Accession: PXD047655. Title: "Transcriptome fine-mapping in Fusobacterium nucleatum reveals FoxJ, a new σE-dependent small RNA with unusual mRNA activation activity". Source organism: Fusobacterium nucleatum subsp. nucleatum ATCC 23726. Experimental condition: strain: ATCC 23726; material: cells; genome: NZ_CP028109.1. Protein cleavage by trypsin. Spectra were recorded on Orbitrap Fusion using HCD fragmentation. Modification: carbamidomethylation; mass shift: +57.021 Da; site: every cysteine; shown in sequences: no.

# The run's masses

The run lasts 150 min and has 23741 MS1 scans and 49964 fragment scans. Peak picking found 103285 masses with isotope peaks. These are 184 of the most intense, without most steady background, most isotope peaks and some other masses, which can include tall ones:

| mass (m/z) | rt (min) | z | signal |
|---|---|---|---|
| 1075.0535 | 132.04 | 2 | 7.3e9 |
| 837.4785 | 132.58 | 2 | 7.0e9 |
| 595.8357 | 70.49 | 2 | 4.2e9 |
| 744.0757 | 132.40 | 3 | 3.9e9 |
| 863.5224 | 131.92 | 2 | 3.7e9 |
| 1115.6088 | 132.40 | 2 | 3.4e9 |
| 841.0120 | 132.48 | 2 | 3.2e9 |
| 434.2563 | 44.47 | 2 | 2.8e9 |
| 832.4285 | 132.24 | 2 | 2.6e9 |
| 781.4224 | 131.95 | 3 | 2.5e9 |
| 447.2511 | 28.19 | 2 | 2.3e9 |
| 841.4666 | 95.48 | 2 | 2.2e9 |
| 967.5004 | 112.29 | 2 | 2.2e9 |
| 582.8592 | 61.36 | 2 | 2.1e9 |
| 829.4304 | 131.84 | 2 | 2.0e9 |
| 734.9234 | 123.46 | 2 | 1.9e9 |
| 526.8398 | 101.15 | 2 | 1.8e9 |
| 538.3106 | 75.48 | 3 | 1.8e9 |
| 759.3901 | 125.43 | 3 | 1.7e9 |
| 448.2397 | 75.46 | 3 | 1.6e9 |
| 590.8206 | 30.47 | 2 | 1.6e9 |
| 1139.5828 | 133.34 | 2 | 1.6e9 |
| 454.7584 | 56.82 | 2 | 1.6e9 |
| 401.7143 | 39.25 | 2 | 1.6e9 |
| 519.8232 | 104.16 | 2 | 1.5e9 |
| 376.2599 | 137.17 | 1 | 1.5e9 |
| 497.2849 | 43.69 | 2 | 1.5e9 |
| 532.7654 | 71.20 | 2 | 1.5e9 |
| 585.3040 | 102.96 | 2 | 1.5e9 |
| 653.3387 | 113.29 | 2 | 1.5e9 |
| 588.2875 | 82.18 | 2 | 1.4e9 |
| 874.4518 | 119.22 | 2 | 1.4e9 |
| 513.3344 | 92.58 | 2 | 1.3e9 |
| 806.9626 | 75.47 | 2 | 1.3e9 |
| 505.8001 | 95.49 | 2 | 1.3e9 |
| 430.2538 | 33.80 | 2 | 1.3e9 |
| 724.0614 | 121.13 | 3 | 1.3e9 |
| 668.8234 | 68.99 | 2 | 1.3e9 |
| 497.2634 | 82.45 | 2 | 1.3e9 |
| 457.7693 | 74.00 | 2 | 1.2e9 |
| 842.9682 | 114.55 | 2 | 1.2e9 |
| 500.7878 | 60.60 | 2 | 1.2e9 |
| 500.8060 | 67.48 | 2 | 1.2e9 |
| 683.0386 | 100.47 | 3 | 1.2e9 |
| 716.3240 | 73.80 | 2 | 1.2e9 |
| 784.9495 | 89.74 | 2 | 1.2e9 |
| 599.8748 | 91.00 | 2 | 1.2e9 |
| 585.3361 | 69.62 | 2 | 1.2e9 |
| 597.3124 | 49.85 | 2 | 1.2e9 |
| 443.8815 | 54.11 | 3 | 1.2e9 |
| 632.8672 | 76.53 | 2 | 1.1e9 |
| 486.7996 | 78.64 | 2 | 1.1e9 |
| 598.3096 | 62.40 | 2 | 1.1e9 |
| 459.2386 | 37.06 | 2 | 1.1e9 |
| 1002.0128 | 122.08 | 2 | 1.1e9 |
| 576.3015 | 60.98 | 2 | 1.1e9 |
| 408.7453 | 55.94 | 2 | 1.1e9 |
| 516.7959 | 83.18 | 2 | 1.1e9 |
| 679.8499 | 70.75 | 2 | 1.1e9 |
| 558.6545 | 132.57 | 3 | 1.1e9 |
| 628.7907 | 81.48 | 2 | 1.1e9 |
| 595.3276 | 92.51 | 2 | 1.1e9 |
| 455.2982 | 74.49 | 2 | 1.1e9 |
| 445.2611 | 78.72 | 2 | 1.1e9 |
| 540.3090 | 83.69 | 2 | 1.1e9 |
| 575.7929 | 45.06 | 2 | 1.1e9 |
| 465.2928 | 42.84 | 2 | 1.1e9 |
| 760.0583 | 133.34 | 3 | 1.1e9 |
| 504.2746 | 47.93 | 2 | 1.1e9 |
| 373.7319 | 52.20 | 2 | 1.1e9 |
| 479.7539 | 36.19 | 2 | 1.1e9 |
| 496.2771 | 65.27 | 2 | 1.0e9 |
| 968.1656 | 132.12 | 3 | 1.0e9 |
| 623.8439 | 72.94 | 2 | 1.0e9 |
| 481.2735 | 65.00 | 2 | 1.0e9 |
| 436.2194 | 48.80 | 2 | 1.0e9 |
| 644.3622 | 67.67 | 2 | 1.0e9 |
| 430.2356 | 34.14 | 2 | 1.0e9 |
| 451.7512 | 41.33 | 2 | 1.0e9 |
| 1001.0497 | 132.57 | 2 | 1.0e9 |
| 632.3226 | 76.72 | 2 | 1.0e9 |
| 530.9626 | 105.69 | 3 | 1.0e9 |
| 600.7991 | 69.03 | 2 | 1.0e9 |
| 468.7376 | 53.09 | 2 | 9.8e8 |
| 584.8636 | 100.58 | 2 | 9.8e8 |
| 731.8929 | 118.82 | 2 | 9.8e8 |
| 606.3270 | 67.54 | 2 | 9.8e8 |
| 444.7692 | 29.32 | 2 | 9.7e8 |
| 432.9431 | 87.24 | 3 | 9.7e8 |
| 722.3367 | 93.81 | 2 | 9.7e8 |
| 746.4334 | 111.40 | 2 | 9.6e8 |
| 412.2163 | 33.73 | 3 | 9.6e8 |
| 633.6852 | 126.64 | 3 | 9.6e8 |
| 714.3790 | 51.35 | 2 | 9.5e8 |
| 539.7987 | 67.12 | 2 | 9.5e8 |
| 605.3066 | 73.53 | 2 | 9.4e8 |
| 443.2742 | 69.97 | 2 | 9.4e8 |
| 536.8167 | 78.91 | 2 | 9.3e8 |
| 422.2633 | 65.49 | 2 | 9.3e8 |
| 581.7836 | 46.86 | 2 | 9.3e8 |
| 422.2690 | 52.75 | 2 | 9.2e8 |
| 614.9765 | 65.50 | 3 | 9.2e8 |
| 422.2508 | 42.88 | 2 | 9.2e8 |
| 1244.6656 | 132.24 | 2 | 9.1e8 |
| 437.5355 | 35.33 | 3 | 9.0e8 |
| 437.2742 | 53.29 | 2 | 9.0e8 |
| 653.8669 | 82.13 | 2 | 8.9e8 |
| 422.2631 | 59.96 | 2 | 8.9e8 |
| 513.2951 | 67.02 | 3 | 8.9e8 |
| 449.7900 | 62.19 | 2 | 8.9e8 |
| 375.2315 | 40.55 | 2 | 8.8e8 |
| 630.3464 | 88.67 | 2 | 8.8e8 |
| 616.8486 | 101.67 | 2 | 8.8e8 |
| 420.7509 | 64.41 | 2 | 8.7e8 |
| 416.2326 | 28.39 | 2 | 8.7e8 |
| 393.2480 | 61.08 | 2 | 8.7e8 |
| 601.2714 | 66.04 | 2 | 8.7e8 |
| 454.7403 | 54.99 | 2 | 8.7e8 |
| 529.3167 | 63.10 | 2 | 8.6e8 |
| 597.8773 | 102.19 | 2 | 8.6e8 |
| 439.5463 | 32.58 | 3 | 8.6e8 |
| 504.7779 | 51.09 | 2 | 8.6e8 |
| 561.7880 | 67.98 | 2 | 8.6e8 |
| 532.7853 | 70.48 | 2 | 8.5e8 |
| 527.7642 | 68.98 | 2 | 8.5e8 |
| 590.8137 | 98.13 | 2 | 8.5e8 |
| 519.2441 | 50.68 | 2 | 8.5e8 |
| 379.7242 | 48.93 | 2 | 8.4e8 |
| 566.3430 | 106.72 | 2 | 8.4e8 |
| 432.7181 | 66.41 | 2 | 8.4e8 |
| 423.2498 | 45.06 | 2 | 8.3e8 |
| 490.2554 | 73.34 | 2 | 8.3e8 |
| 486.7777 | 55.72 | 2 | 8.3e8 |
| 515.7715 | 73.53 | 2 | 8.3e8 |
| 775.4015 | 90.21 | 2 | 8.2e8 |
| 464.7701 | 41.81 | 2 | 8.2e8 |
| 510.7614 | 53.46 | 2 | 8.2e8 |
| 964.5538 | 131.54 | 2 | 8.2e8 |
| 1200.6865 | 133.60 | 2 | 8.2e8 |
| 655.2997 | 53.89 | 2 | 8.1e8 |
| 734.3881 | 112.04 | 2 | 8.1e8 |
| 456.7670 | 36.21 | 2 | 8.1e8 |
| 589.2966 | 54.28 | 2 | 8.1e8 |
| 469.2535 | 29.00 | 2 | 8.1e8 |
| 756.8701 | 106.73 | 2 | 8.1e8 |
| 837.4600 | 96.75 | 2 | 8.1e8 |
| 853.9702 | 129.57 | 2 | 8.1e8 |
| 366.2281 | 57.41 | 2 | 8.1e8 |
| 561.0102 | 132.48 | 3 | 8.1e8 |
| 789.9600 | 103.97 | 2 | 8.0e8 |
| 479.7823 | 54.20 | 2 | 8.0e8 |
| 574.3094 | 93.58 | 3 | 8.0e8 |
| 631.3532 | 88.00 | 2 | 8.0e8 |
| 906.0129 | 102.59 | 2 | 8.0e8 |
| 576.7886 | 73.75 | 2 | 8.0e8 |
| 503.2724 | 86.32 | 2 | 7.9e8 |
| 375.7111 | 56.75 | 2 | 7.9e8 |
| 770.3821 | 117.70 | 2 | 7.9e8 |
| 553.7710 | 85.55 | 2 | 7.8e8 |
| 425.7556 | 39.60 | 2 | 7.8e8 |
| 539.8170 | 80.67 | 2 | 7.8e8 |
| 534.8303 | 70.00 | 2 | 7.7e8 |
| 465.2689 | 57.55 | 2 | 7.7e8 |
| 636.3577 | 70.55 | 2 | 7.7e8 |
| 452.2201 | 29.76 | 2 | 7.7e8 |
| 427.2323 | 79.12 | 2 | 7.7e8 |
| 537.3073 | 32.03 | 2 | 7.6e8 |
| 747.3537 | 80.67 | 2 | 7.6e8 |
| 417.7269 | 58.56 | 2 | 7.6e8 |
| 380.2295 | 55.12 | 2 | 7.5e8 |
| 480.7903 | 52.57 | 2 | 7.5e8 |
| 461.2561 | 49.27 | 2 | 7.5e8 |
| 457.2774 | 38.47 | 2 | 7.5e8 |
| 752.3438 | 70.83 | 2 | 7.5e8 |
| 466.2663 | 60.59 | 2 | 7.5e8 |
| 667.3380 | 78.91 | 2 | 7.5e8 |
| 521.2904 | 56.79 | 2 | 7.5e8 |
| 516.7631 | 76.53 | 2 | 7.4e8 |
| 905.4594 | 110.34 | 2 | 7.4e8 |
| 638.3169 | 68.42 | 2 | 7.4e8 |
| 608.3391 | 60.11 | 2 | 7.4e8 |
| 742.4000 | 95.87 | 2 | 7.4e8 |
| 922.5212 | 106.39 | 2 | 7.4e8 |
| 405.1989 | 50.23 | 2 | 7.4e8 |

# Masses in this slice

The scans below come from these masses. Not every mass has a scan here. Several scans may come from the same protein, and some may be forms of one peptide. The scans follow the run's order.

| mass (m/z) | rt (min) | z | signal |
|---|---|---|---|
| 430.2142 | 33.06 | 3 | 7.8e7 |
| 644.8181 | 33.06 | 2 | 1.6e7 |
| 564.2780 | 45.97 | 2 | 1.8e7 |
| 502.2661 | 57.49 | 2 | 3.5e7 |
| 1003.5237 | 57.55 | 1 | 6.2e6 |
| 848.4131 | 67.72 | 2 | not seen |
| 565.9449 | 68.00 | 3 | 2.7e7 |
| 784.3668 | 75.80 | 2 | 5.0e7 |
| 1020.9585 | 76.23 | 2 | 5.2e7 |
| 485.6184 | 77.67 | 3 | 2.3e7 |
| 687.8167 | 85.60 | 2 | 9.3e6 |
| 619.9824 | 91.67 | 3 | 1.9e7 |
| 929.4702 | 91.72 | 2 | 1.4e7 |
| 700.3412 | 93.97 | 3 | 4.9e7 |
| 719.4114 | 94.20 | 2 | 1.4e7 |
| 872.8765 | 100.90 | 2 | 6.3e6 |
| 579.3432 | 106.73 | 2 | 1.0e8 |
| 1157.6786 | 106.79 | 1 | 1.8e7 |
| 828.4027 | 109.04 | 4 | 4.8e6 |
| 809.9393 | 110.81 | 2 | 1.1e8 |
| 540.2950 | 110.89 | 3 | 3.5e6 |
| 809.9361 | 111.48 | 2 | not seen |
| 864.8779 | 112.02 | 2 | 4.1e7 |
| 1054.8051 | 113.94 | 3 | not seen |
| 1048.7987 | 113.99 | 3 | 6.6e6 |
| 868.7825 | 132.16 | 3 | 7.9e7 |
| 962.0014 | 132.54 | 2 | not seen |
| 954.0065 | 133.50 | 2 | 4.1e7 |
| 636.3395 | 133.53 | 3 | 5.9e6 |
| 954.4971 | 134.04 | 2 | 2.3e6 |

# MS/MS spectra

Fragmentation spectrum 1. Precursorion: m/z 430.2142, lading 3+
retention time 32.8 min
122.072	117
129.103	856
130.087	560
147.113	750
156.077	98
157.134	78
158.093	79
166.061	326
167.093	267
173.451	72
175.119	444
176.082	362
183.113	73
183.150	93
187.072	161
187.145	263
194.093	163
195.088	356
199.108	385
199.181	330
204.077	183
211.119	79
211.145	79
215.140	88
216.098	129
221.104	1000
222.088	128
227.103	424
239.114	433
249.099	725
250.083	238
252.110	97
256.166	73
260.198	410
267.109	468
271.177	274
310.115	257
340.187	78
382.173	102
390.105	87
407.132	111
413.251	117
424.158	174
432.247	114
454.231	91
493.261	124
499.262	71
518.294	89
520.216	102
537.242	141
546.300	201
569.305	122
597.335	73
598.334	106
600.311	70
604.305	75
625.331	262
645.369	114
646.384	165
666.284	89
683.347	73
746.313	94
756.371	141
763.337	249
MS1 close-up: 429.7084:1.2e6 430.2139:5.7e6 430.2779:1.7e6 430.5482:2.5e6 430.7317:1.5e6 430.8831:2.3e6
Assignments: 129.103 = y1-H2O+, 130.087 = y1-NH3+, 147.113 = y1+, 239.114 = a2+, 249.099 = b2-H2O+, 260.198 = y2+, 267.109 = b2+, 310.115 = int HGD, 340.187 = int PEI, 424.158 = int NHGD, 432.247 = y4+, 454.231 = int PEIN, 569.305 = y5+, 683.347 = y6+
Possible identities:
#1 EHPEINHGDIK	99%
From: a variant or close relative of Peptidase T (pepT, P58794)

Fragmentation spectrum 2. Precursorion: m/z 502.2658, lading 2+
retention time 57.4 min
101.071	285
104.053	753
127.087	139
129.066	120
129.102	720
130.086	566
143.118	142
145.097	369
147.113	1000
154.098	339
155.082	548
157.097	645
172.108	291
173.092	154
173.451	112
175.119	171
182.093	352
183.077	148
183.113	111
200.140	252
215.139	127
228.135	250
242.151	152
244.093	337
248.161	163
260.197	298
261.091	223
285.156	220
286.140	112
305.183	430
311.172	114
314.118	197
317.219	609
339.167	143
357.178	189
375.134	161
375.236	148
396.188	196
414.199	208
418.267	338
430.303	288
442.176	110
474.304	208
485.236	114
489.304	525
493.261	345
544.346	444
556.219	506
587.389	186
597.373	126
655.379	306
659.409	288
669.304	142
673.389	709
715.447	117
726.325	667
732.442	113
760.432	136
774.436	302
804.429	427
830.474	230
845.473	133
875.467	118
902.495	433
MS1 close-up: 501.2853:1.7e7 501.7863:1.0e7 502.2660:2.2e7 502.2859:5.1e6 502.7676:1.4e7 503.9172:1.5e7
Assignments: 101.071 = a1+, 104.053 = Imm-M, 129.102 = y1-H2O+, 130.086 = y1-NH3+, 147.113 = y1+, 172.108 = a2+, 182.093 = b2-H2O+, 183.077 = b2-NH3+, 200.140 = int NL-CO, 228.135 = int NL, 244.093 = int EN, 260.197 = y2+, 261.091 = int ME, 285.156 = int NLG, 314.118 = b3-NH3+, 317.219 = y3+, 339.167 = int ENL-H2O, 357.178 = int ENL, 375.134 = int MEN, 414.199 = int ENLG, 430.303 = y4+, 442.176 = b4-H2O+, 493.261 = parent-H2O++, 544.346 = y5+, 556.219 = b5-H2O+, 655.379 = y6-H2O+, 669.304 = b6-H2O+, 673.389 = y6+, 726.325 = b7-H2O+, 804.429 = y7+, 875.467 = y8+
Possible identities:
#1 QAMENLGIK	99%
From: Peptidase T (pepT, P58794)

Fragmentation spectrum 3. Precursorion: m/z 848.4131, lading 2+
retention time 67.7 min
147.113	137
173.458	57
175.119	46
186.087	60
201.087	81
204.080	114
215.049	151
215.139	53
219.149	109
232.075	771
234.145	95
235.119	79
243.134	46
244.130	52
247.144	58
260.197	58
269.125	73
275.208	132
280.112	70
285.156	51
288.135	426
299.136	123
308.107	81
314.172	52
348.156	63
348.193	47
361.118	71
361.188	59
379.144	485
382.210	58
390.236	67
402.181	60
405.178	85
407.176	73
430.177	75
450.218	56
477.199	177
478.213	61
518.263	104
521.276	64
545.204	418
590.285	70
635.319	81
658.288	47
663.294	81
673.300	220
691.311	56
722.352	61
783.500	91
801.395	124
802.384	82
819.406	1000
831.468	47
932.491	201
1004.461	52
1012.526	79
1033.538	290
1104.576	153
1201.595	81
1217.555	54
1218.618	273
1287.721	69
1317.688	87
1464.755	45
Assignments: 147.113 = y1+, 186.087 = int NA, 204.080 = a2+, 215.139 = int TL, 219.149 = int FV-CO, 232.075 = b2+, 244.130 = int DK, 247.144 = int FV, 275.208 = y2+, 280.112 = int CF-CO, 285.156 = int VNA, 299.136 = int PSN, 308.107 = int CF, 361.118 = int NMD, 361.188 = int FVN, 379.144 = b3+, 390.236 = y3+, 407.176 = int CFV, 430.177 = int PSNM, 450.218 = a4+, 478.213 = b4+, 521.276 = y4+, 545.204 = int PSNMD, 635.319 = y5+, 663.294 = b6+, 673.300 = int PSNMDK, 722.352 = y6+, 801.395 = y7-H2O+, 802.384 = y7-NH3+, 819.406 = y7+, 932.491 = y8+, 1033.538 = y9+, 1104.576 = y10+, 1201.595 = y11-NH3+, 1218.618 = y11+, 1317.688 = y12+, 1464.755 = y13+
Possible identities:
#1 ACFVNATLPSNMDKK	99%
From: a variant or close relative of Peptidase T (pepT, P58794)

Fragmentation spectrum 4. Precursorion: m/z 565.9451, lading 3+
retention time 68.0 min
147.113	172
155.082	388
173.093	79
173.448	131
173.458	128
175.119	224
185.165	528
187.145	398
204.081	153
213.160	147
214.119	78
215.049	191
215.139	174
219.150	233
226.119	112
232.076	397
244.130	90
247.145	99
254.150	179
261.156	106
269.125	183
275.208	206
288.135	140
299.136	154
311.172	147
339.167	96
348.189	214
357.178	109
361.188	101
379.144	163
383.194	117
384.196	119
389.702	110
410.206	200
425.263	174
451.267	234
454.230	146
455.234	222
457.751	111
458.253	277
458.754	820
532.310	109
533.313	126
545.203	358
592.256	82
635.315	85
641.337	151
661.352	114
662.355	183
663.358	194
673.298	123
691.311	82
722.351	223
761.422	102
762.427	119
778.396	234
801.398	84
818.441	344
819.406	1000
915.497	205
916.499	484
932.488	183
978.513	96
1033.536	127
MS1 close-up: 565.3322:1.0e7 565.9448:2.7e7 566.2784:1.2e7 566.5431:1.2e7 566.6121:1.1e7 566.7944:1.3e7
Same neutral mass as scan 3, in a different charge state and at about the same time. Shared peaks include that scan's b3+, y1+, y2+, y5+, y6+, y7+, y8+ and y9+.
Assignments: 147.113 = y1+, 204.081 = a2+, 232.076 = b2+, 275.208 = y2+, 299.136 = int PSN, 361.188 = int FVN, 379.144 = b3+, 410.206 = y7++, 545.203 = int PSNMD, 592.256 = b5+, 635.315 = y5+, 673.298 = int PSNMDK, 722.351 = y6+, 801.398 = y7-H2O+, 819.406 = y7+, 932.488 = y8+, 1033.536 = y9+
Possible identities:
#1 ACFVNATLPSNMDKK	99%
From: a variant or close relative of Peptidase T (pepT, P58794)

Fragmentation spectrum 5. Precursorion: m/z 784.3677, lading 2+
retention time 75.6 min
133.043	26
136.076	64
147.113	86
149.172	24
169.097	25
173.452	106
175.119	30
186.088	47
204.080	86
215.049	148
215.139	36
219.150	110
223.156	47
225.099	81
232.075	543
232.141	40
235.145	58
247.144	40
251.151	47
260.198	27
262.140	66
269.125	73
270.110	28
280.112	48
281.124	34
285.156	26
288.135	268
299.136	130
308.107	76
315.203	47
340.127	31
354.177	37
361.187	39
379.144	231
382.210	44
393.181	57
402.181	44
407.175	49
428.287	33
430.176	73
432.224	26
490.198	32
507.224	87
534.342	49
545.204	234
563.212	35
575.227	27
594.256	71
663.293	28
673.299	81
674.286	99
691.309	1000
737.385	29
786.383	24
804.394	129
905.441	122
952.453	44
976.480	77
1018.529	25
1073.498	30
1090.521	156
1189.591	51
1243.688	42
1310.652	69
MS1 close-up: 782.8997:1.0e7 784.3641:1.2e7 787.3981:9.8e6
Compared with scan 3, the neutral mass is about 128.09 Da lighter. Shared peaks include that scan's b2+, b3+, b6+ and y1+. Shifted by that mass: that scan's y3+ to 262.140 (y2+ here), y4+ to 393.181 (y3+ here), y5+ to 507.224 (y4+ here), y6+ to 594.256 (y5+ here), y7+ to 691.309 (y6+ here).
Assignments: 133.043 = Imm-C(cam), 147.113 = y1+, 186.088 = int NA, 204.080 = a2+, 215.139 = int TL, 219.150 = int FV-CO, 232.075 = b2+, 247.144 = int FV, 262.140 = y2+, 280.112 = int CF-CO, 281.124 = int PSN-H2O, 285.156 = int VNA, 299.136 = int PSN, 308.107 = int CF, 361.187 = int FVN, 379.144 = b3+, 393.181 = y3+, 407.175 = int CFV, 430.176 = int PSNM, 432.224 = int FVNA, 490.198 = y4-NH3+, 507.224 = y4+, 545.204 = int PSNMD, 575.227 = b5-NH3+, 594.256 = y5+, 663.293 = b6+, 673.299 = y6-H2O+, 674.286 = y6-NH3+, 691.309 = y6+, 786.383 = y7-H2O+, 804.394 = y7+, 905.441 = y8+, 976.480 = y9+, 1073.498 = y10-NH3+, 1090.521 = y10+, 1189.591 = y11+
Possible identities:
#1 ACFVNATLPSNMDK	99%
From: a variant or close relative of Peptidase T (pepT, P58794)

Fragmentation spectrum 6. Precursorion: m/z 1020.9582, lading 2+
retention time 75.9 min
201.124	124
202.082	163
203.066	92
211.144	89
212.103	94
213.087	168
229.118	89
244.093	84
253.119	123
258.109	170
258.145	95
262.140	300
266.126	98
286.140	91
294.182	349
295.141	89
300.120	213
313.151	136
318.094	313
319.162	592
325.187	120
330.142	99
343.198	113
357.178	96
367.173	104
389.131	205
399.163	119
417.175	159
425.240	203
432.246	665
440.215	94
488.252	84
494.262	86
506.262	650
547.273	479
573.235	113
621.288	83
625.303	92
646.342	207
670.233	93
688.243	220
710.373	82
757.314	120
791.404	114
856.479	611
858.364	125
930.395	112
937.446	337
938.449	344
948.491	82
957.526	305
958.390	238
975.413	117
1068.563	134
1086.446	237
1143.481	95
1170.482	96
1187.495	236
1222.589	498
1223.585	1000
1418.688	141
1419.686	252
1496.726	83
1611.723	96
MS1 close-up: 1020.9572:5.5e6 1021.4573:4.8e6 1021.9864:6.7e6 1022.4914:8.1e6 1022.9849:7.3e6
Assignments: 201.124 = y2-NH3+, 203.066 = b2+, 318.094 = b3+, 389.131 = b4+, 494.262 = y4+, 625.303 = y5+, 688.243 = b7-H2O+, 937.446 = y8+, 938.449 = y8+ isotope, 1222.589 = y11+, 1419.686 = y13-NH3+
Possible identities:
#1 SDDASETIPSTPSQMEFAK	90%
From: Peptidase T (pepT, P58794)

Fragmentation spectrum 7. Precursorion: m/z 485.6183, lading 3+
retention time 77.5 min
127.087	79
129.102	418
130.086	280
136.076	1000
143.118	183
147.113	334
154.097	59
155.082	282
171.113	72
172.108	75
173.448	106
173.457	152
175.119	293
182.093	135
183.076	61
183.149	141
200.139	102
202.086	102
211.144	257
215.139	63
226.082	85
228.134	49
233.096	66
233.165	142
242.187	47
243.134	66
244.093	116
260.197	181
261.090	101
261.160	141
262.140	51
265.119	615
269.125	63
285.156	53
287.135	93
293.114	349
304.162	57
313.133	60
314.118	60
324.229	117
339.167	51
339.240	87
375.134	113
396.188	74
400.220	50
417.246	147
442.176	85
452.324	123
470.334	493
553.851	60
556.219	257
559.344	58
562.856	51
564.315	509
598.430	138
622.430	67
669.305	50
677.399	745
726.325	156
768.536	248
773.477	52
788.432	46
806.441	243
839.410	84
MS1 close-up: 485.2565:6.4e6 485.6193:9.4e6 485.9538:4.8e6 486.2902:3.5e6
Relative to scan 2, the neutral mass is about 451.32 Da heavier. The peaks in common include scan 2's y1+ and y2+. Shifted by that mass: scan 2's y3+ to 768.536 (y7+ here).
Assignments: 129.102 = y1-H2O+, 130.086 = y1-NH3+, 147.113 = y1+, 172.108 = a2+, 182.093 = b2-H2O+, 183.076 = b2-NH3+, 242.187 = y2-H2O+, 260.197 = y2+, 285.156 = int NLG, 313.133 = b3-H2O+, 314.118 = b3-NH3+, 324.229 = int PLI, 339.240 = int IKP, 375.134 = int MEN, 442.176 = b4-H2O+, 452.324 = y4-H2O+, 470.334 = y4+, 553.851 = y10-H2O++, 556.219 = b5-H2O+, 562.856 = y10++, 598.430 = y5+, 669.305 = b6-H2O+, 726.325 = b7-H2O+, 768.536 = y7+, 839.410 = b8-H2O+
Possible identities:
#1 QAMENLGIKPLIK	99%
From: Peptidase T (pepT, P58794)

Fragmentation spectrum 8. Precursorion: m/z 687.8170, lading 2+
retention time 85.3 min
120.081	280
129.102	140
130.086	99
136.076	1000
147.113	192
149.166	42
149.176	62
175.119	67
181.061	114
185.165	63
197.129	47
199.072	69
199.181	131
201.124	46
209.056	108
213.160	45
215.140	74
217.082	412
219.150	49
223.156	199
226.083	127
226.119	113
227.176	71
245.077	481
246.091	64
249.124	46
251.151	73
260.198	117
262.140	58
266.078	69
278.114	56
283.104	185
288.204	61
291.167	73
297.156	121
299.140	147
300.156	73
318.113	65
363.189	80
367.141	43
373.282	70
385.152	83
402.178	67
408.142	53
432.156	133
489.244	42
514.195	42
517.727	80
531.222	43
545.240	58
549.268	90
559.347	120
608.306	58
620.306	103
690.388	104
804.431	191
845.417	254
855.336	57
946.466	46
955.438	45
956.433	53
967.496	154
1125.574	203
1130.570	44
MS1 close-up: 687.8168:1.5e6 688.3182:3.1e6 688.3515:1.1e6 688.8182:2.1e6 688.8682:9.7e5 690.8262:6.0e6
Assignments: 129.102 = y1-H2O+, 130.086 = y1-NH3+, 136.076 = Imm-Y, 147.113 = y1+, 199.181 = int II-CO, 217.082 = a2+, 227.176 = int II, 245.077 = b2+, 246.091 = int NM, 260.198 = y2+, 278.114 = int YN, 300.156 = int GEI, 318.113 = int MGE, 373.282 = y3+, 408.142 = b3+, 432.156 = int NMGE, 559.347 = y5+, 690.388 = y6+, 804.431 = y7+, 967.496 = y8+
Possible identities:
#1 DEYYNMGEIIK	99%
From: Peptidase T (pepT, P58794)

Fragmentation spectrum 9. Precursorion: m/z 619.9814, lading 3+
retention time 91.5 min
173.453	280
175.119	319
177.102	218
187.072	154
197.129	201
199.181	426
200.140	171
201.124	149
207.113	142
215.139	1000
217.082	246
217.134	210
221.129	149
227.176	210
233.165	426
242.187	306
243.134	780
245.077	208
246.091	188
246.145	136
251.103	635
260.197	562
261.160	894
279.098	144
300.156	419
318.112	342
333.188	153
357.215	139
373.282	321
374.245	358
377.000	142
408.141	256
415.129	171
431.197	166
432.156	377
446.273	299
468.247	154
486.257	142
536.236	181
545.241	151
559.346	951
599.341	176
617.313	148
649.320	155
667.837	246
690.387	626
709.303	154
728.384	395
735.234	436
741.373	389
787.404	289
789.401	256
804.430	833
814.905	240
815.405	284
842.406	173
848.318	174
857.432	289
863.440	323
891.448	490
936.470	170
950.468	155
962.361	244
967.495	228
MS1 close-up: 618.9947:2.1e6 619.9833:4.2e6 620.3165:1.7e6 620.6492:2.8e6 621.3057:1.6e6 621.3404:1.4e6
Compared with scan 8, the neutral mass is about 483.30 Da heavier. The peaks in common include that scan's y2+, y3+, y5+, y6+, y7+ and y8+. Moved by the same mass: that scan's b2+ to 728.384 (b6+ here), b3+ to 891.448 (b7+ here).
Assignments: 215.139 = a2+, 242.187 = y2-H2O+, 243.134 = b2+, 260.197 = y2+, 300.156 = int GEI, 318.112 = int MGE, 357.215 = int LKD, 373.282 = y3+, 408.141 = int DEY, 431.197 = int MGEI, 432.156 = int NMGE, 486.257 = int ELKD, 536.236 = int KDEY, 559.346 = y5+, 599.341 = b5+, 690.387 = y6+, 728.384 = b6+, 787.404 = y7-NH3+, 804.430 = y7+, 891.448 = b7+, 950.468 = y8-NH3+, 967.495 = y8+
Possible identities:
#1 LELKDEYYNMGEIIK	99%
From: Peptidase T (pepT, P58794)

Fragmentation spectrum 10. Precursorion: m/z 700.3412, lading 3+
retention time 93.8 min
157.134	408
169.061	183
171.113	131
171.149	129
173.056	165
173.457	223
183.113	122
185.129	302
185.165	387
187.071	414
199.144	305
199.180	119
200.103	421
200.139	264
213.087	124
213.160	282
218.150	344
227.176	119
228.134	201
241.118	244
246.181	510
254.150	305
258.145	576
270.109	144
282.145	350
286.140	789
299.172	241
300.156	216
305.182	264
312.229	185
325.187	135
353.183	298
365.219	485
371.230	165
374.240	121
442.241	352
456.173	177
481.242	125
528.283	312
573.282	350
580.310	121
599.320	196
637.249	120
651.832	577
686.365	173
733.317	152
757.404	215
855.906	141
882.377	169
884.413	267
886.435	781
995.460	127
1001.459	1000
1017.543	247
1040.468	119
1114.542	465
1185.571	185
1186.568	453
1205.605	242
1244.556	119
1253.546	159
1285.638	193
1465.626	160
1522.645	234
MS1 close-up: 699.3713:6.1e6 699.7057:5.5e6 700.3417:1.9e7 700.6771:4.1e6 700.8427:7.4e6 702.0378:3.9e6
Assignments: 157.134 = a2+, 185.129 = b2+, 246.181 = y2+, 855.906 = y15++, 884.413 = y16++
Possible identities:
#1 IAFGPDEEIGRGADYFDVK	90%
From: Peptidase T (pepT, P58794)

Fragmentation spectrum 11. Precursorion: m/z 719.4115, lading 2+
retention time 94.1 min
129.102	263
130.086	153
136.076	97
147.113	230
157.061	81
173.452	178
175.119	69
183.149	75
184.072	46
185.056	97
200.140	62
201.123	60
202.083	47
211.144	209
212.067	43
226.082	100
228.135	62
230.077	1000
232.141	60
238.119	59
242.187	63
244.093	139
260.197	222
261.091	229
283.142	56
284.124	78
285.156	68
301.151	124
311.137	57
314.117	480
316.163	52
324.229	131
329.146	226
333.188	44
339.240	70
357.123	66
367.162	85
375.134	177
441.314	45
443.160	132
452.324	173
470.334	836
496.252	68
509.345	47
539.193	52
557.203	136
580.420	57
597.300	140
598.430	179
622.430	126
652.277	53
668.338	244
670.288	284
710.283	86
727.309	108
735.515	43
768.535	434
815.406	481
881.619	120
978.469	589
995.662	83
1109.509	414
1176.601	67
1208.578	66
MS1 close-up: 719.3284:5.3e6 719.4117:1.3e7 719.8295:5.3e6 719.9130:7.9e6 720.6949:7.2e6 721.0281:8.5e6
Relative to scan 7, the neutral mass is about 17.02 Da lighter. The peaks in common include that scan's y1+, y2+, y4+, y5+ and y7+.
Assignments: 129.102 = y1-H2O+, 130.086 = y1-NH3+, 147.113 = y1+, 242.187 = y2-H2O+, 260.197 = y2+, 285.156 = int NLG, 314.117 = b3+, 324.229 = int PLI, 339.240 = int IKP, 357.123 = int MEN-H2O, 375.134 = int MEN, 441.314 = y8++, 443.160 = b4+, 452.324 = y4-H2O+, 470.334 = y4+, 539.193 = b5-H2O+, 557.203 = b5+, 598.430 = y5+, 652.277 = b6-H2O+, 670.288 = b6+, 710.283 = b7-NH3+, 727.309 = b7+, 768.535 = y7+, 881.619 = y8+, 995.662 = y9+
Possible identities:
#1 [Gln->pyro-Glu]-QAMENLGIKPLIK	99%
From: Peptidase T (pepT, P58794)

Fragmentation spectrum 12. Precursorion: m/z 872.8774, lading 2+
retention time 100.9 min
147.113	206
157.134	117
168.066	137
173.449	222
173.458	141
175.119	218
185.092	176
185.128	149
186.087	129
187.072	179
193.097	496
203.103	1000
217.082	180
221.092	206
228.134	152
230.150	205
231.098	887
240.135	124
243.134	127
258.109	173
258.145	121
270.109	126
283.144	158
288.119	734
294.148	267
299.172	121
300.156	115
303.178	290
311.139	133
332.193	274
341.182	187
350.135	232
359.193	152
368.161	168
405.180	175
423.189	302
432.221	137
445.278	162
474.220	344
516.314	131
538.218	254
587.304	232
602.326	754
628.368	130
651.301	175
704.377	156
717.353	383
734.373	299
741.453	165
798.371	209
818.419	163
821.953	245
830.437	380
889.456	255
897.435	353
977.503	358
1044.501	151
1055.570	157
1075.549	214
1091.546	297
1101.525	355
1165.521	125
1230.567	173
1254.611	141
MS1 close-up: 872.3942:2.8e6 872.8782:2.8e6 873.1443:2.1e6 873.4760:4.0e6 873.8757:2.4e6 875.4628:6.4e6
Assignments: 147.113 = y1+, 203.103 = a2+, 230.150 = y2-CH4SO+, 231.098 = b2+, 270.109 = b3-H2O+, 288.119 = b3+, 294.148 = y2+, 350.135 = int EGY, 359.193 = y3-CH4SO+, 368.161 = int GFY, 405.180 = y3-H2O+, 423.189 = y3+, 474.220 = y4-CH4SO+, 538.218 = y4+, 587.304 = y5-CH4SO+, 651.301 = y5+, 734.373 = y6-CH4SO+, 798.371 = y6+, 897.435 = y7-CH4SO+, 1044.501 = y8-CH4SO+, 1101.525 = y9-CH4SO+, 1165.521 = y9+, 1230.567 = y10-CH4SO+
Possible identities:
#1 TEGYEGFYFLDEM[Oxidation]K	99%
From: Peptidase T (pepT, P58794)
Looks chimeric with: GDTDTYNFLDGLEQR (2+), giving 175.119 = y1+, 303.178 = y2+, 432.221 = y3+, 602.326 = y5+, 717.353 = y6+, 830.437 = y7+, 977.503 = y8+, 1091.546 = y9+, 1254.611 = y10+

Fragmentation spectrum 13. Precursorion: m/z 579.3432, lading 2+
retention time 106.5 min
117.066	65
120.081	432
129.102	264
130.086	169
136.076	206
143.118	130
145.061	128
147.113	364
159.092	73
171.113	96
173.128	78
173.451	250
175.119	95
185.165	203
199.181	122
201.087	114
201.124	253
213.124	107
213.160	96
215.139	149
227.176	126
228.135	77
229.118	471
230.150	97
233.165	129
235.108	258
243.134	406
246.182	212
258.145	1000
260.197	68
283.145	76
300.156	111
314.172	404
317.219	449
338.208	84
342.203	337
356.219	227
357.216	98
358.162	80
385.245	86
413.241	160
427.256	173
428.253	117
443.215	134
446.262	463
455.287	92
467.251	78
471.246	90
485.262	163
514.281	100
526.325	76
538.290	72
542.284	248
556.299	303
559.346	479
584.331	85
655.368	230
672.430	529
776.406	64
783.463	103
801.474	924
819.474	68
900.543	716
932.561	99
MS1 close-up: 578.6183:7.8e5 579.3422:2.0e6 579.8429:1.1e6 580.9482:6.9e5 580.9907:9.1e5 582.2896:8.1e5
Assignments: 117.066 = a2+, 129.102 = y1-H2O+, 130.086 = y1-NH3+, 143.118 = int GI-CO, 145.061 = b2+, 147.113 = y1+, 171.113 = int GI, 185.165 = int IV-CO, 199.181 = int II-CO, 201.087 = int EA, 201.124 = int VE-CO, 213.160 = int IV, 215.139 = int EI-CO, 227.176 = int II, 229.118 = int VE, 230.150 = a3+, 243.134 = int EI, 246.182 = y2+, 258.145 = b3+, 300.156 = int EAV, 314.172 = int IEA, 317.219 = y3+, 338.208 = int EII-H2O, 342.203 = int IVE, 356.219 = int EII, 357.216 = b4+, 413.241 = int IEAV, 427.256 = int IIEA, 428.253 = y4-H2O+, 446.262 = y4+, 455.287 = int IVEI, 485.262 = int EIIE, 559.346 = y5+, 672.430 = y6+, 783.463 = y7-H2O+, 801.474 = y7+, 900.543 = y8+
Possible identities:
#1 SGIVEIIEAVK	99%
From: Peptidase T (pepT, P58794)

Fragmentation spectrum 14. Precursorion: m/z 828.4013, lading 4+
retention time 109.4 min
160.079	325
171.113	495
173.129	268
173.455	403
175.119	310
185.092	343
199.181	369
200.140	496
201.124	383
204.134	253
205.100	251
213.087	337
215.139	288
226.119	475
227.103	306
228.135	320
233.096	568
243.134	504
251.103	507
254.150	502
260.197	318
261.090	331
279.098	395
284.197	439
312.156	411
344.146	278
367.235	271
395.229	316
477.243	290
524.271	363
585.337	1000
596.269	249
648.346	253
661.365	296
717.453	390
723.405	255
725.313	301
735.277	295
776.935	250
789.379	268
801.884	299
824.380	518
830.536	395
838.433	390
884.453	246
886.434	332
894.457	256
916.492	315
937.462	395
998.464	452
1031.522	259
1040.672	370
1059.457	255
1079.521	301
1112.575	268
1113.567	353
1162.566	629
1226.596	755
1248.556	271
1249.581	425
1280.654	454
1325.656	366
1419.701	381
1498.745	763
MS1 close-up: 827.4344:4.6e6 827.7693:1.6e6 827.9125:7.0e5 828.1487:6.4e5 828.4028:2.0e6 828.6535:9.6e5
Assignments: 171.113 = b2+, 204.134 = y2+, 254.150 = b3-H2O+, 596.269 = y5+, 725.313 = y6+, 801.884 = y15-NH3++, 824.380 = y7+, 937.462 = y8+, 998.464 = y18++, 1162.566 = y10+, 1419.701 = y13+
Possible identities:
#1 VATVGFIAHMDTADFNAEGISPQIVENYDGK with an M+1 precursor	90%
From: Peptidase T (pepT, P58794)

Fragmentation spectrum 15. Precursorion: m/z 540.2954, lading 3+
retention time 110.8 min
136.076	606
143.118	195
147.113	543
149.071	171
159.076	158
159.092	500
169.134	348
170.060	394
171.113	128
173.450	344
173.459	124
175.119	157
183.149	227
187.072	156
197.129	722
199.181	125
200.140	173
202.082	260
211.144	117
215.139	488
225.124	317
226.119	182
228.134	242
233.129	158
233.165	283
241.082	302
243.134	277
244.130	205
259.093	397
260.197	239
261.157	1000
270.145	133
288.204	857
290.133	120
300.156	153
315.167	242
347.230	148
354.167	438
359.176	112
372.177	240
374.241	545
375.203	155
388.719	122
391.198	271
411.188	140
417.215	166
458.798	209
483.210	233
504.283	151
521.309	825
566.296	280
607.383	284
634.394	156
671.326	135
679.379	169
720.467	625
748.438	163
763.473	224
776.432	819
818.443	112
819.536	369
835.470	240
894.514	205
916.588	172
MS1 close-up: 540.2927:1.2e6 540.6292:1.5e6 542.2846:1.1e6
Assignments: 147.113 = y1+, 215.139 = a2+, 225.124 = b2-H2O+, 243.134 = b2+, 244.130 = y2-NH3+, 261.157 = y2+, 300.156 = int ELG, 315.167 = int LSN, 354.167 = b3-H2O+, 372.177 = b3+, 374.241 = y3+, 375.203 = int NIF, 483.210 = b4-H2O+, 504.283 = y4-NH3+, 521.309 = y4+, 634.394 = y5+, 671.326 = b6+, 748.438 = y6+, 818.443 = y7-NH3+, 835.470 = y7+
Possible identities:
#1 ELEELGLSNIFINK	99%
From: Peptidase T (pepT, P58794)
Looks chimeric with: YPVIFLSLK (2+), giving 260.197 = y2+, 347.230 = y3+, 607.383 = y5+, 720.467 = y6+, 819.536 = y7+, 916.588 = y8+

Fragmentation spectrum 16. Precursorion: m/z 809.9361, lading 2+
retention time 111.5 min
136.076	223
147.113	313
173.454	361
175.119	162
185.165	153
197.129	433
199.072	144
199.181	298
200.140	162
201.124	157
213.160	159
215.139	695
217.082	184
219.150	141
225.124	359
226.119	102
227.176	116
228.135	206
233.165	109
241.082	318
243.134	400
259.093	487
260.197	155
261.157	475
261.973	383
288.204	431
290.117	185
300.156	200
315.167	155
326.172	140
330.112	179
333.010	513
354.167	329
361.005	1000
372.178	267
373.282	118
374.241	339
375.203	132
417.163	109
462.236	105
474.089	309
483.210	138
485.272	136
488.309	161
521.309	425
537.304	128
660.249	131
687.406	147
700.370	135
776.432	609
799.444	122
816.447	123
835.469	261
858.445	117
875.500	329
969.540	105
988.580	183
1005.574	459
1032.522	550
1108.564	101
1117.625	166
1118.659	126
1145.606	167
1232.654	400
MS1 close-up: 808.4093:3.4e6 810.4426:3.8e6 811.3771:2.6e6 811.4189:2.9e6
Same neutral mass as scan 15, at another charge. Recurring here: that scan's b2+, b3+, y1+, y2+, y3+, y4+ and y7+.
Assignments: 147.113 = y1+, 215.139 = a2+, 225.124 = b2-H2O+, 243.134 = b2+, 261.157 = y2+, 300.156 = int ELG, 315.167 = int LSN, 354.167 = b3-H2O+, 372.178 = b3+, 374.241 = y3+, 375.203 = int NIF, 462.236 = int SNIF, 483.210 = b4-H2O+, 521.309 = y4+, 835.469 = y7+, 1005.574 = y9+, 1118.659 = y10+
Possible identities:
#1 ELEELGLSNIFINK	99%
From: Peptidase T (pepT, P58794)

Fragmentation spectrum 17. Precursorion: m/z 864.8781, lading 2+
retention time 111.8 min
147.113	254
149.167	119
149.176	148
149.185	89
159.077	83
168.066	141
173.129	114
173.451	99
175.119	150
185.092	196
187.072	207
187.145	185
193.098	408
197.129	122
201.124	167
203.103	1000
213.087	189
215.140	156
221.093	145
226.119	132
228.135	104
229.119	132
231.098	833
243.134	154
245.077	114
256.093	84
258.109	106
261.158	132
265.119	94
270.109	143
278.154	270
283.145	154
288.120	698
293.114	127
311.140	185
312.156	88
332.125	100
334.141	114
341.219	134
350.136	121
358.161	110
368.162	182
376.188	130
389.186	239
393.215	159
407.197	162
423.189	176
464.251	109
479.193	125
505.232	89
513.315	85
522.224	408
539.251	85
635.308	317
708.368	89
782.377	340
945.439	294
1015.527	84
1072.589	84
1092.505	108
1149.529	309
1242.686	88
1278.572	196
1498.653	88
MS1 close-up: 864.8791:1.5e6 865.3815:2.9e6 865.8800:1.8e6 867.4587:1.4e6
Relative to scan 12, the neutral mass is about 16.00 Da lighter. Recurring here: that scan's b2+, b3+ and y1+. Moved by the same mass: scan 12's y2+ to 278.154, y3+ to 407.197, y4+ to 522.224, y5+ to 635.308, y6+ to 782.377.
Assignments: 147.113 = y1+, 159.077 = int EG-CO, 187.072 = int EG, 193.098 = int GY-CO, 201.124 = int LD-CO, 203.103 = a2+, 213.087 = b2-H2O+, 221.093 = int GY, 229.119 = int LD, 231.098 = b2+, 245.077 = int DE, 261.158 = int FL, 265.119 = int YE-CO, 270.109 = b3-H2O+, 278.154 = y2+, 283.145 = int FY-CO, 288.120 = b3+, 293.114 = int YE, 311.140 = int FY, 332.125 = int EGY-H2O, 334.141 = int EGF, 350.136 = int EGY, 358.161 = int LDE, 368.162 = int GFY, 376.188 = int FLD, 389.186 = y3-H2O+, 407.197 = y3+, 505.232 = int FLDE, 522.224 = y4+, 539.251 = int YFLD, 635.308 = y5+, 782.377 = y6+, 945.439 = y7+, 1092.505 = y8+, 1149.529 = y9+, 1278.572 = y10+, 1498.653 = y12+
Possible identities:
#1 TEGYEGFYFLDEMK	99%
From: Peptidase T (pepT, P58794)

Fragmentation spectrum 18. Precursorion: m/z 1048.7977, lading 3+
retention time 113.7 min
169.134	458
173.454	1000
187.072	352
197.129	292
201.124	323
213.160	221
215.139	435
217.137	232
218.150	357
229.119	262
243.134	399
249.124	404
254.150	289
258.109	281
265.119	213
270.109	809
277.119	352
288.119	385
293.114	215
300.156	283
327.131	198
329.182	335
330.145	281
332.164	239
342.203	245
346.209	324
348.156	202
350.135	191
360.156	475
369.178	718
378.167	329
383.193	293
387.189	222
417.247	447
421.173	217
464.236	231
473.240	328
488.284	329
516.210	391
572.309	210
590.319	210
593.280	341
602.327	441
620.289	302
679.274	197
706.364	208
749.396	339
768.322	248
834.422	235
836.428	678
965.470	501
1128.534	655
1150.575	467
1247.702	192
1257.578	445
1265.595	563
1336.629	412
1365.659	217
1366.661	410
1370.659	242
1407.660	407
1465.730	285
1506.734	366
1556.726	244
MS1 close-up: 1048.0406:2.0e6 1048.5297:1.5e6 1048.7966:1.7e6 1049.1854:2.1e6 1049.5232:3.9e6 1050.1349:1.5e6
Assignments: 201.124 = y2-NH3+, 218.150 = y2+, 249.124 = a2+, 254.150 = int GPV, 258.109 = int AAD, 277.119 = b2+, 300.156 = int GEL, 327.131 = int DGGP, 329.182 = y3-NH3+, 330.145 = b3-H2O+, 346.209 = y3+, 348.156 = b3+, 350.135 = int ADY, 383.193 = int PVGE, 417.247 = y4+, 421.173 = int AADY, 488.284 = y5+, 516.210 = b5-H2O+, 602.327 = y6+, 620.289 = y11-H2O++, 679.274 = b6-H2O+, 749.396 = y7+, 768.322 = b7+, 836.428 = y8+, 965.470 = y9+, 1128.534 = y10+, 1257.578 = y11+, 1370.659 = y12+, 1556.726 = y14+
Possible identities:
#1 EFAADYAYTMDGGPVGELEYESFNAAQAK	99%
From: a variant or close relative of Peptidase T (pepT, P58794)
Looks chimeric with: EFTLVVAADGSTATLTDAEGK (2+), giving 378.167 = b3+, 590.319 = b5+, 834.422 = y8+, 1265.595 = y13+, 1336.629 = y14+, 1407.660 = y15+, 1506.734 = y16+

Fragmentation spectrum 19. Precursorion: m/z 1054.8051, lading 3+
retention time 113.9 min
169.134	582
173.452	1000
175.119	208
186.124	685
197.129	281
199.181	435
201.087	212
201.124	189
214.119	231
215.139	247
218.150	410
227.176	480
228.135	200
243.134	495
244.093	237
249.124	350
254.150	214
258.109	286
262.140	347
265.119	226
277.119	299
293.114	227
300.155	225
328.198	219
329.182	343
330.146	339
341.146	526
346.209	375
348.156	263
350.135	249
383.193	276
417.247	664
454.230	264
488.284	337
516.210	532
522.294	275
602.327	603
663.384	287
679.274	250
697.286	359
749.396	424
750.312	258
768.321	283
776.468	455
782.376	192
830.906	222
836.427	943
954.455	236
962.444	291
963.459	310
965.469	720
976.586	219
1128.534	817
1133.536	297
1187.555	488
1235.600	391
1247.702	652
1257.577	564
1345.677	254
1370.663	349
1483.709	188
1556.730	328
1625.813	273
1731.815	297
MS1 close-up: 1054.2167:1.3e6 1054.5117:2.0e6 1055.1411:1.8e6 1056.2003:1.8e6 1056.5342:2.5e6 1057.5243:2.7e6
Assignments: 169.134 = int PV-CO, 197.129 = int PV, 201.124 = y2-NH3+, 215.139 = int EL-CO, 218.150 = y2+, 243.134 = int EL, 249.124 = a2+, 254.150 = int GPV, 258.109 = int AAD, 265.119 = int YT, 277.119 = b2+, 293.114 = int EY, 300.155 = int GEL, 328.198 = y3-H2O+, 329.182 = y3-NH3+, 330.146 = b3-H2O+, 346.209 = y3+, 348.156 = b3+, 350.135 = int ADY, 383.193 = int PVGE, 417.247 = y4+, 488.284 = y5+, 516.210 = b5-H2O+, 602.327 = y6+, 679.274 = b6-H2O+, 697.286 = b6+, 749.396 = y7+, 750.312 = b7-H2O+, 768.321 = b7+, 836.427 = y8+, 965.469 = y9+, 1128.534 = y10+, 1257.577 = y11+, 1370.663 = y12+, 1556.730 = y14+
Possible identities:
#1 EFAADYAYTM[Oxidation]DGGPVGELEYESFNAAQAK with an M+2 precursor	99%
From: a variant or close relative of Peptidase T (pepT, P58794)

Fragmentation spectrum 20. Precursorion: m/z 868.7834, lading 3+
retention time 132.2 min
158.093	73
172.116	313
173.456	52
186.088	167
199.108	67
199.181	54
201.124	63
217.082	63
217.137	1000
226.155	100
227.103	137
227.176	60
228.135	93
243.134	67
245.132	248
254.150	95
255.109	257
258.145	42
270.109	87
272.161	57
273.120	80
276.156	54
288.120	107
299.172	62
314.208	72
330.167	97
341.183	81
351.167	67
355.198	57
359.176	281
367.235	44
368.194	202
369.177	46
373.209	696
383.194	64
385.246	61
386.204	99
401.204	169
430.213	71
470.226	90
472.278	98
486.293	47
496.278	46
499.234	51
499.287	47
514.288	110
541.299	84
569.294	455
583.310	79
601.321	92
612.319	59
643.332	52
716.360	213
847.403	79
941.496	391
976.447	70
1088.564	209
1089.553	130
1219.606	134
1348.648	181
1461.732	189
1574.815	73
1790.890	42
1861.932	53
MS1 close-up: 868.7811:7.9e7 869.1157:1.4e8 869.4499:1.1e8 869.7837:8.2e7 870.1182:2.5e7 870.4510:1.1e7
Assignments: 158.093 = int NA-CO, 186.088 = int NA, 199.108 = int PE-CO, 199.181 = int LI-CO, 201.124 = int SL, 217.082 = int SE, 217.137 = a2+, 226.155 = int PK, 227.103 = int PE, 227.176 = int LI, 228.135 = int IN, 243.134 = int EI, 245.132 = b2+, 254.150 = int ASL-H2O, 255.109 = int NAS-H2O, 258.145 = y2-H2O+, 270.109 = int ASE-H2O, 272.161 = int ASL, 273.120 = int NAS, 276.156 = y2+, 288.120 = int ASE, 299.172 = int INA, 314.208 = int SLI, 330.167 = int SEI, 341.183 = int PKD, 355.198 = y3-H2O+, 359.176 = b3+, 373.209 = y3+, 385.246 = int ASLI, 386.204 = int INAS, 401.204 = int IASE, 430.213 = b4+, 470.226 = int PKDE, 472.278 = y4+, 499.234 = b5-H2O+, 569.294 = int PKDEV, 583.310 = y5-H2O+, 601.321 = y5+, 612.319 = b6-H2O+, 941.496 = y8+, 1088.564 = y9+, 1219.606 = y10+, 1348.648 = y11+, 1461.732 = y12+, 1574.815 = y13+, 1790.890 = y15+, 1861.932 = y16+
Possible identities:
#1 MINASLIASEIIEMFPKDEVPEK	99%
From: Peptidase T (pepT, P58794)

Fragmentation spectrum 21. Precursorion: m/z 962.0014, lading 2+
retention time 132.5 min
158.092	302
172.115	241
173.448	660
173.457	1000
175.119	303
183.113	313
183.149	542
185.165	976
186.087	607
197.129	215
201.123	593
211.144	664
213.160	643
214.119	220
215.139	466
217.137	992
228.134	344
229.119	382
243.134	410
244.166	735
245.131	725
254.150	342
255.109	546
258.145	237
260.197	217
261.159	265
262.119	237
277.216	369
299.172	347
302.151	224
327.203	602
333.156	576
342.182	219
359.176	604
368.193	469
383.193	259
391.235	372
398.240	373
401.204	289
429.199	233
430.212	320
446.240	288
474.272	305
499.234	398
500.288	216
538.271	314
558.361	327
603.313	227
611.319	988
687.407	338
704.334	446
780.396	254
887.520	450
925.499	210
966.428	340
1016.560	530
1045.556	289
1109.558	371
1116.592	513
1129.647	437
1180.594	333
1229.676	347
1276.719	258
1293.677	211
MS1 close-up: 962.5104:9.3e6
Relative to scan 20, this peptide measures about 681.34 Da lighter. Recurring here: scan 20's b2+, b3+ and b4+. Moved by the same mass: scan 20's y10+ to 538.271 (y4+ here), y12+ to 780.396 (y6+ here), y15+ to 1109.558 (y9+ here), y16+ to 1180.594 (y10+ here).
Assignments: 217.137 = a2+, 244.166 = y2+, 245.131 = b2+, 299.172 = int INA, 359.176 = b3+, 391.235 = y3+, 401.204 = int IASE, 430.212 = b4+, 474.272 = y4-CH4SO+, 499.234 = b5-H2O+, 538.271 = y4+, 603.313 = y5-CH4SO+, 780.396 = y6+, 1045.556 = y9-CH4SO+, 1109.558 = y9+, 1116.592 = y10-CH4SO+, 1180.594 = y10+, 1229.676 = y11-CH4SO+, 1293.677 = y11+
Possible identities:
#1 MINASLIASEIIEM[Oxidation]FPK	99%
From: Peptidase T (pepT, P58794)

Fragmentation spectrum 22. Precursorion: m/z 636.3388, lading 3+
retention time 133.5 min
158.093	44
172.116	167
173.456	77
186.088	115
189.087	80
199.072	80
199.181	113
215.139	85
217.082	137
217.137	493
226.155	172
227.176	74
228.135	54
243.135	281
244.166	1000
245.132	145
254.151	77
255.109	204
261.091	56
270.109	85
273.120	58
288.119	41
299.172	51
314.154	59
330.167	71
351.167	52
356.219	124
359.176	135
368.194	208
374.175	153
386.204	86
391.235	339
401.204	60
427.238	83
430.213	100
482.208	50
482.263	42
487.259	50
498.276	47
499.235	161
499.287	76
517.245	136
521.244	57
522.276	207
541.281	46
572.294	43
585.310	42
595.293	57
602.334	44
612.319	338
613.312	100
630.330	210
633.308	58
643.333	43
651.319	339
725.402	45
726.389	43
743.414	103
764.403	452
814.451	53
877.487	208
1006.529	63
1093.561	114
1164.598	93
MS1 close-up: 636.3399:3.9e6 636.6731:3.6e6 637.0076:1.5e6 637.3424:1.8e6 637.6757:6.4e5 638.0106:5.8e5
Compared with scan 21, the neutral mass is about 15.99 Da lighter. Recurring here: scan 21's b2+, b3+, b4+, y2+ and y3+. Shifted by that mass: that scan's y4+ to 522.276, y6+ to 764.403, y9+ to 1093.561, y10+ to 1164.598.
Assignments: 158.093 = int NA-CO, 186.088 = int NA, 189.087 = int SE-CO, 199.072 = int SE-H2O, 199.181 = int LI-CO, 215.139 = int EI-CO, 217.082 = int SE, 217.137 = a2+, 226.155 = y2-H2O+, 227.176 = int LI, 228.135 = int IN, 243.135 = int EI, 244.166 = y2+, 245.132 = b2+, 255.109 = int NAS-H2O, 261.091 = int EM, 270.109 = int ASE-H2O, 273.120 = int NAS, 288.119 = int ASE, 299.172 = int INA, 330.167 = int SEI, 356.219 = int EII, 359.176 = b3+, 374.175 = int IEM, 386.204 = int INAS, 391.235 = y3+, 401.204 = int IASE, 430.213 = b4+, 487.259 = int IIEM, 499.235 = b5-H2O+, 517.245 = b5+, 521.244 = int IEMF, 522.276 = y4+, 602.334 = a6+, 612.319 = b6-H2O+, 630.330 = b6+, 633.308 = y5-H2O+, 651.319 = y5+, 725.402 = b7-H2O+, 726.389 = b7-NH3+, 743.414 = b7+, 764.403 = y6+, 814.451 = b8+, 877.487 = y7+, 1006.529 = y8+, 1093.561 = y9+, 1164.598 = y10+
Possible identities:
#1 MINASLIASEIIEMFPK	99%
From: Peptidase T (pepT, P58794)

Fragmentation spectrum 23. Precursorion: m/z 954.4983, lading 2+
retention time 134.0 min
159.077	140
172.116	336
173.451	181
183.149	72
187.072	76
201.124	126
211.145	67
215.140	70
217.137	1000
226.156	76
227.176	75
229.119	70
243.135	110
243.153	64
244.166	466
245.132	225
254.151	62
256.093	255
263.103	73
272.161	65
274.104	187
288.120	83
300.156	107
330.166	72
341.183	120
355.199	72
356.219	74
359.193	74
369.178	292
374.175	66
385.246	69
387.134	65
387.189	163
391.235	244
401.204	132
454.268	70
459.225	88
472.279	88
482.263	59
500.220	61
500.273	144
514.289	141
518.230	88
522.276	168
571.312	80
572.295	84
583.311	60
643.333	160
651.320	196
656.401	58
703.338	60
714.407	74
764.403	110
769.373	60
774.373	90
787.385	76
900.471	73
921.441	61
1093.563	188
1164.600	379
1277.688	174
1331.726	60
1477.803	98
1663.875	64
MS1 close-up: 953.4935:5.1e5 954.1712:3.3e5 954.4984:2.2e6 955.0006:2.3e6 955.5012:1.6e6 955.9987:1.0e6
Compared with scan 22, this peptide measures about 0.99 Da heavier. Shared peaks include scan 22's b2+, y2+, y3+, y4+, y5+, y6+, y9+ and y10+. Moved by the same mass: scan 22's b5+ to 518.230.
Assignments: 159.077 = int AS, 187.072 = int N[Deamidated]A, 201.124 = int SL, 215.140 = int EI-CO, 217.137 = a2+, 226.156 = y2-H2O+, 227.176 = int LI, 229.119 = int IN[Deamidated], 243.135 = int EI, 244.166 = y2+, 245.132 = b2+, 254.151 = int ASL-H2O, 256.093 = int N[Deamidated]AS-H2O, 272.161 = int ASL, 274.104 = int N[Deamidated]AS, 288.120 = int ASE, 300.156 = int IN[Deamidated]A, 330.166 = int SEI, 356.219 = int EII, 374.175 = int IEM, 385.246 = int ASLI, 387.189 = int IN[Deamidated]AS, 391.235 = y3+, 401.204 = int IASE, 500.220 = b5-H2O+, 518.230 = b5+, 522.276 = y4+, 651.320 = y5+, 764.403 = y6+, 1093.563 = y9+, 1164.600 = y10+, 1277.688 = y11+, 1477.803 = y13+, 1663.875 = y15+
Possible identities:
#1 MIN[Deamidated]ASLIASEIIEMFPK	98%
From: Peptidase T (pepT, P58794)

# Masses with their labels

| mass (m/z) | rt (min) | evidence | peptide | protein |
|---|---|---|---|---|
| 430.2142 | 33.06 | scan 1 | EHPEINHGDIK | a variant or close relative of pepT |
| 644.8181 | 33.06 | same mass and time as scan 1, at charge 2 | EHPEINHGDIK | a variant or close relative of pepT |
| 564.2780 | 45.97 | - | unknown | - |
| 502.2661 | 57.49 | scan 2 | QAMENLGIK | pepT |
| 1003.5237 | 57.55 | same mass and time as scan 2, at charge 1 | QAMENLGIK | pepT |
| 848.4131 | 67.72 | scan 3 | ACFVNATLPSNMDKK | a variant or close relative of pepT |
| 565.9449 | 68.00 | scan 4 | ACFVNATLPSNMDKK | a variant or close relative of pepT |
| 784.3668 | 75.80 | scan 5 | ACFVNATLPSNMDK | a variant or close relative of pepT |
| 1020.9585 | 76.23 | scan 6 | SDDASETIPSTPSQMEFAK | pepT |
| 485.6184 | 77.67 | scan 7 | QAMENLGIKPLIK | pepT |
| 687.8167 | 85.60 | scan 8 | DEYYNMGEIIK | pepT |
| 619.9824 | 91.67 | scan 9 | LELKDEYYNMGEIIK | pepT |
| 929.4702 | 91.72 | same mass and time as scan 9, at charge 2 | LELKDEYYNMGEIIK | pepT |
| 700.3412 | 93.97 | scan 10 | IAFGPDEEIGRGADYFDVK | pepT |
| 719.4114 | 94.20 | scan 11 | [Gln->pyro-Glu]-QAMENLGIKPLIK | pepT |
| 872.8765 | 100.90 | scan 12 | TEGYEGFYFLDEM[Oxidation]K | pepT |
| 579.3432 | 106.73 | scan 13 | SGIVEIIEAVK | pepT |
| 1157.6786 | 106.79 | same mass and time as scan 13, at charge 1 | SGIVEIIEAVK | pepT |
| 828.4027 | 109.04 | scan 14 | VATVGFIAHMDTADFNAEGISPQIVENYDGK with an M+1 precursor | pepT |
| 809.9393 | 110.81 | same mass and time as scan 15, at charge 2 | ELEELGLSNIFINK | pepT |
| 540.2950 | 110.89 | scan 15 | ELEELGLSNIFINK | pepT |
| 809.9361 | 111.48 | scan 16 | ELEELGLSNIFINK | pepT |
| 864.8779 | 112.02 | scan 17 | TEGYEGFYFLDEMK | pepT |
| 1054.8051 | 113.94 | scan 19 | EFAADYAYTM[Oxidation]DGGPVGELEYESFNAAQAK with an M+2 precursor | a variant or close relative of pepT |
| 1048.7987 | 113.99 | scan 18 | EFAADYAYTMDGGPVGELEYESFNAAQAK | a variant or close relative of pepT |
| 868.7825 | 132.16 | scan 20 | MINASLIASEIIEMFPKDEVPEK | pepT |
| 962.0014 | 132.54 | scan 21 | MINASLIASEIIEM[Oxidation]FPK | pepT |
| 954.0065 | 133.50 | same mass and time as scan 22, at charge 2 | MINASLIASEIIEMFPK | pepT |
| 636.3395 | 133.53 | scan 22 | MINASLIASEIIEMFPK | pepT |
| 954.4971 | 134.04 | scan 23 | MIN[Deamidated]ASLIASEIIEMFPK | pepT |

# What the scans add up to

- Scans 1, 2, 3, 4, 5, 6, 7, 8, 9, 10, 11, 12, 13, 14, 15, 16, 17, 18, 19, 20, 21, 22 and 23: 16 peptides of Peptidase T (pepT, P58794) or of its close relatives.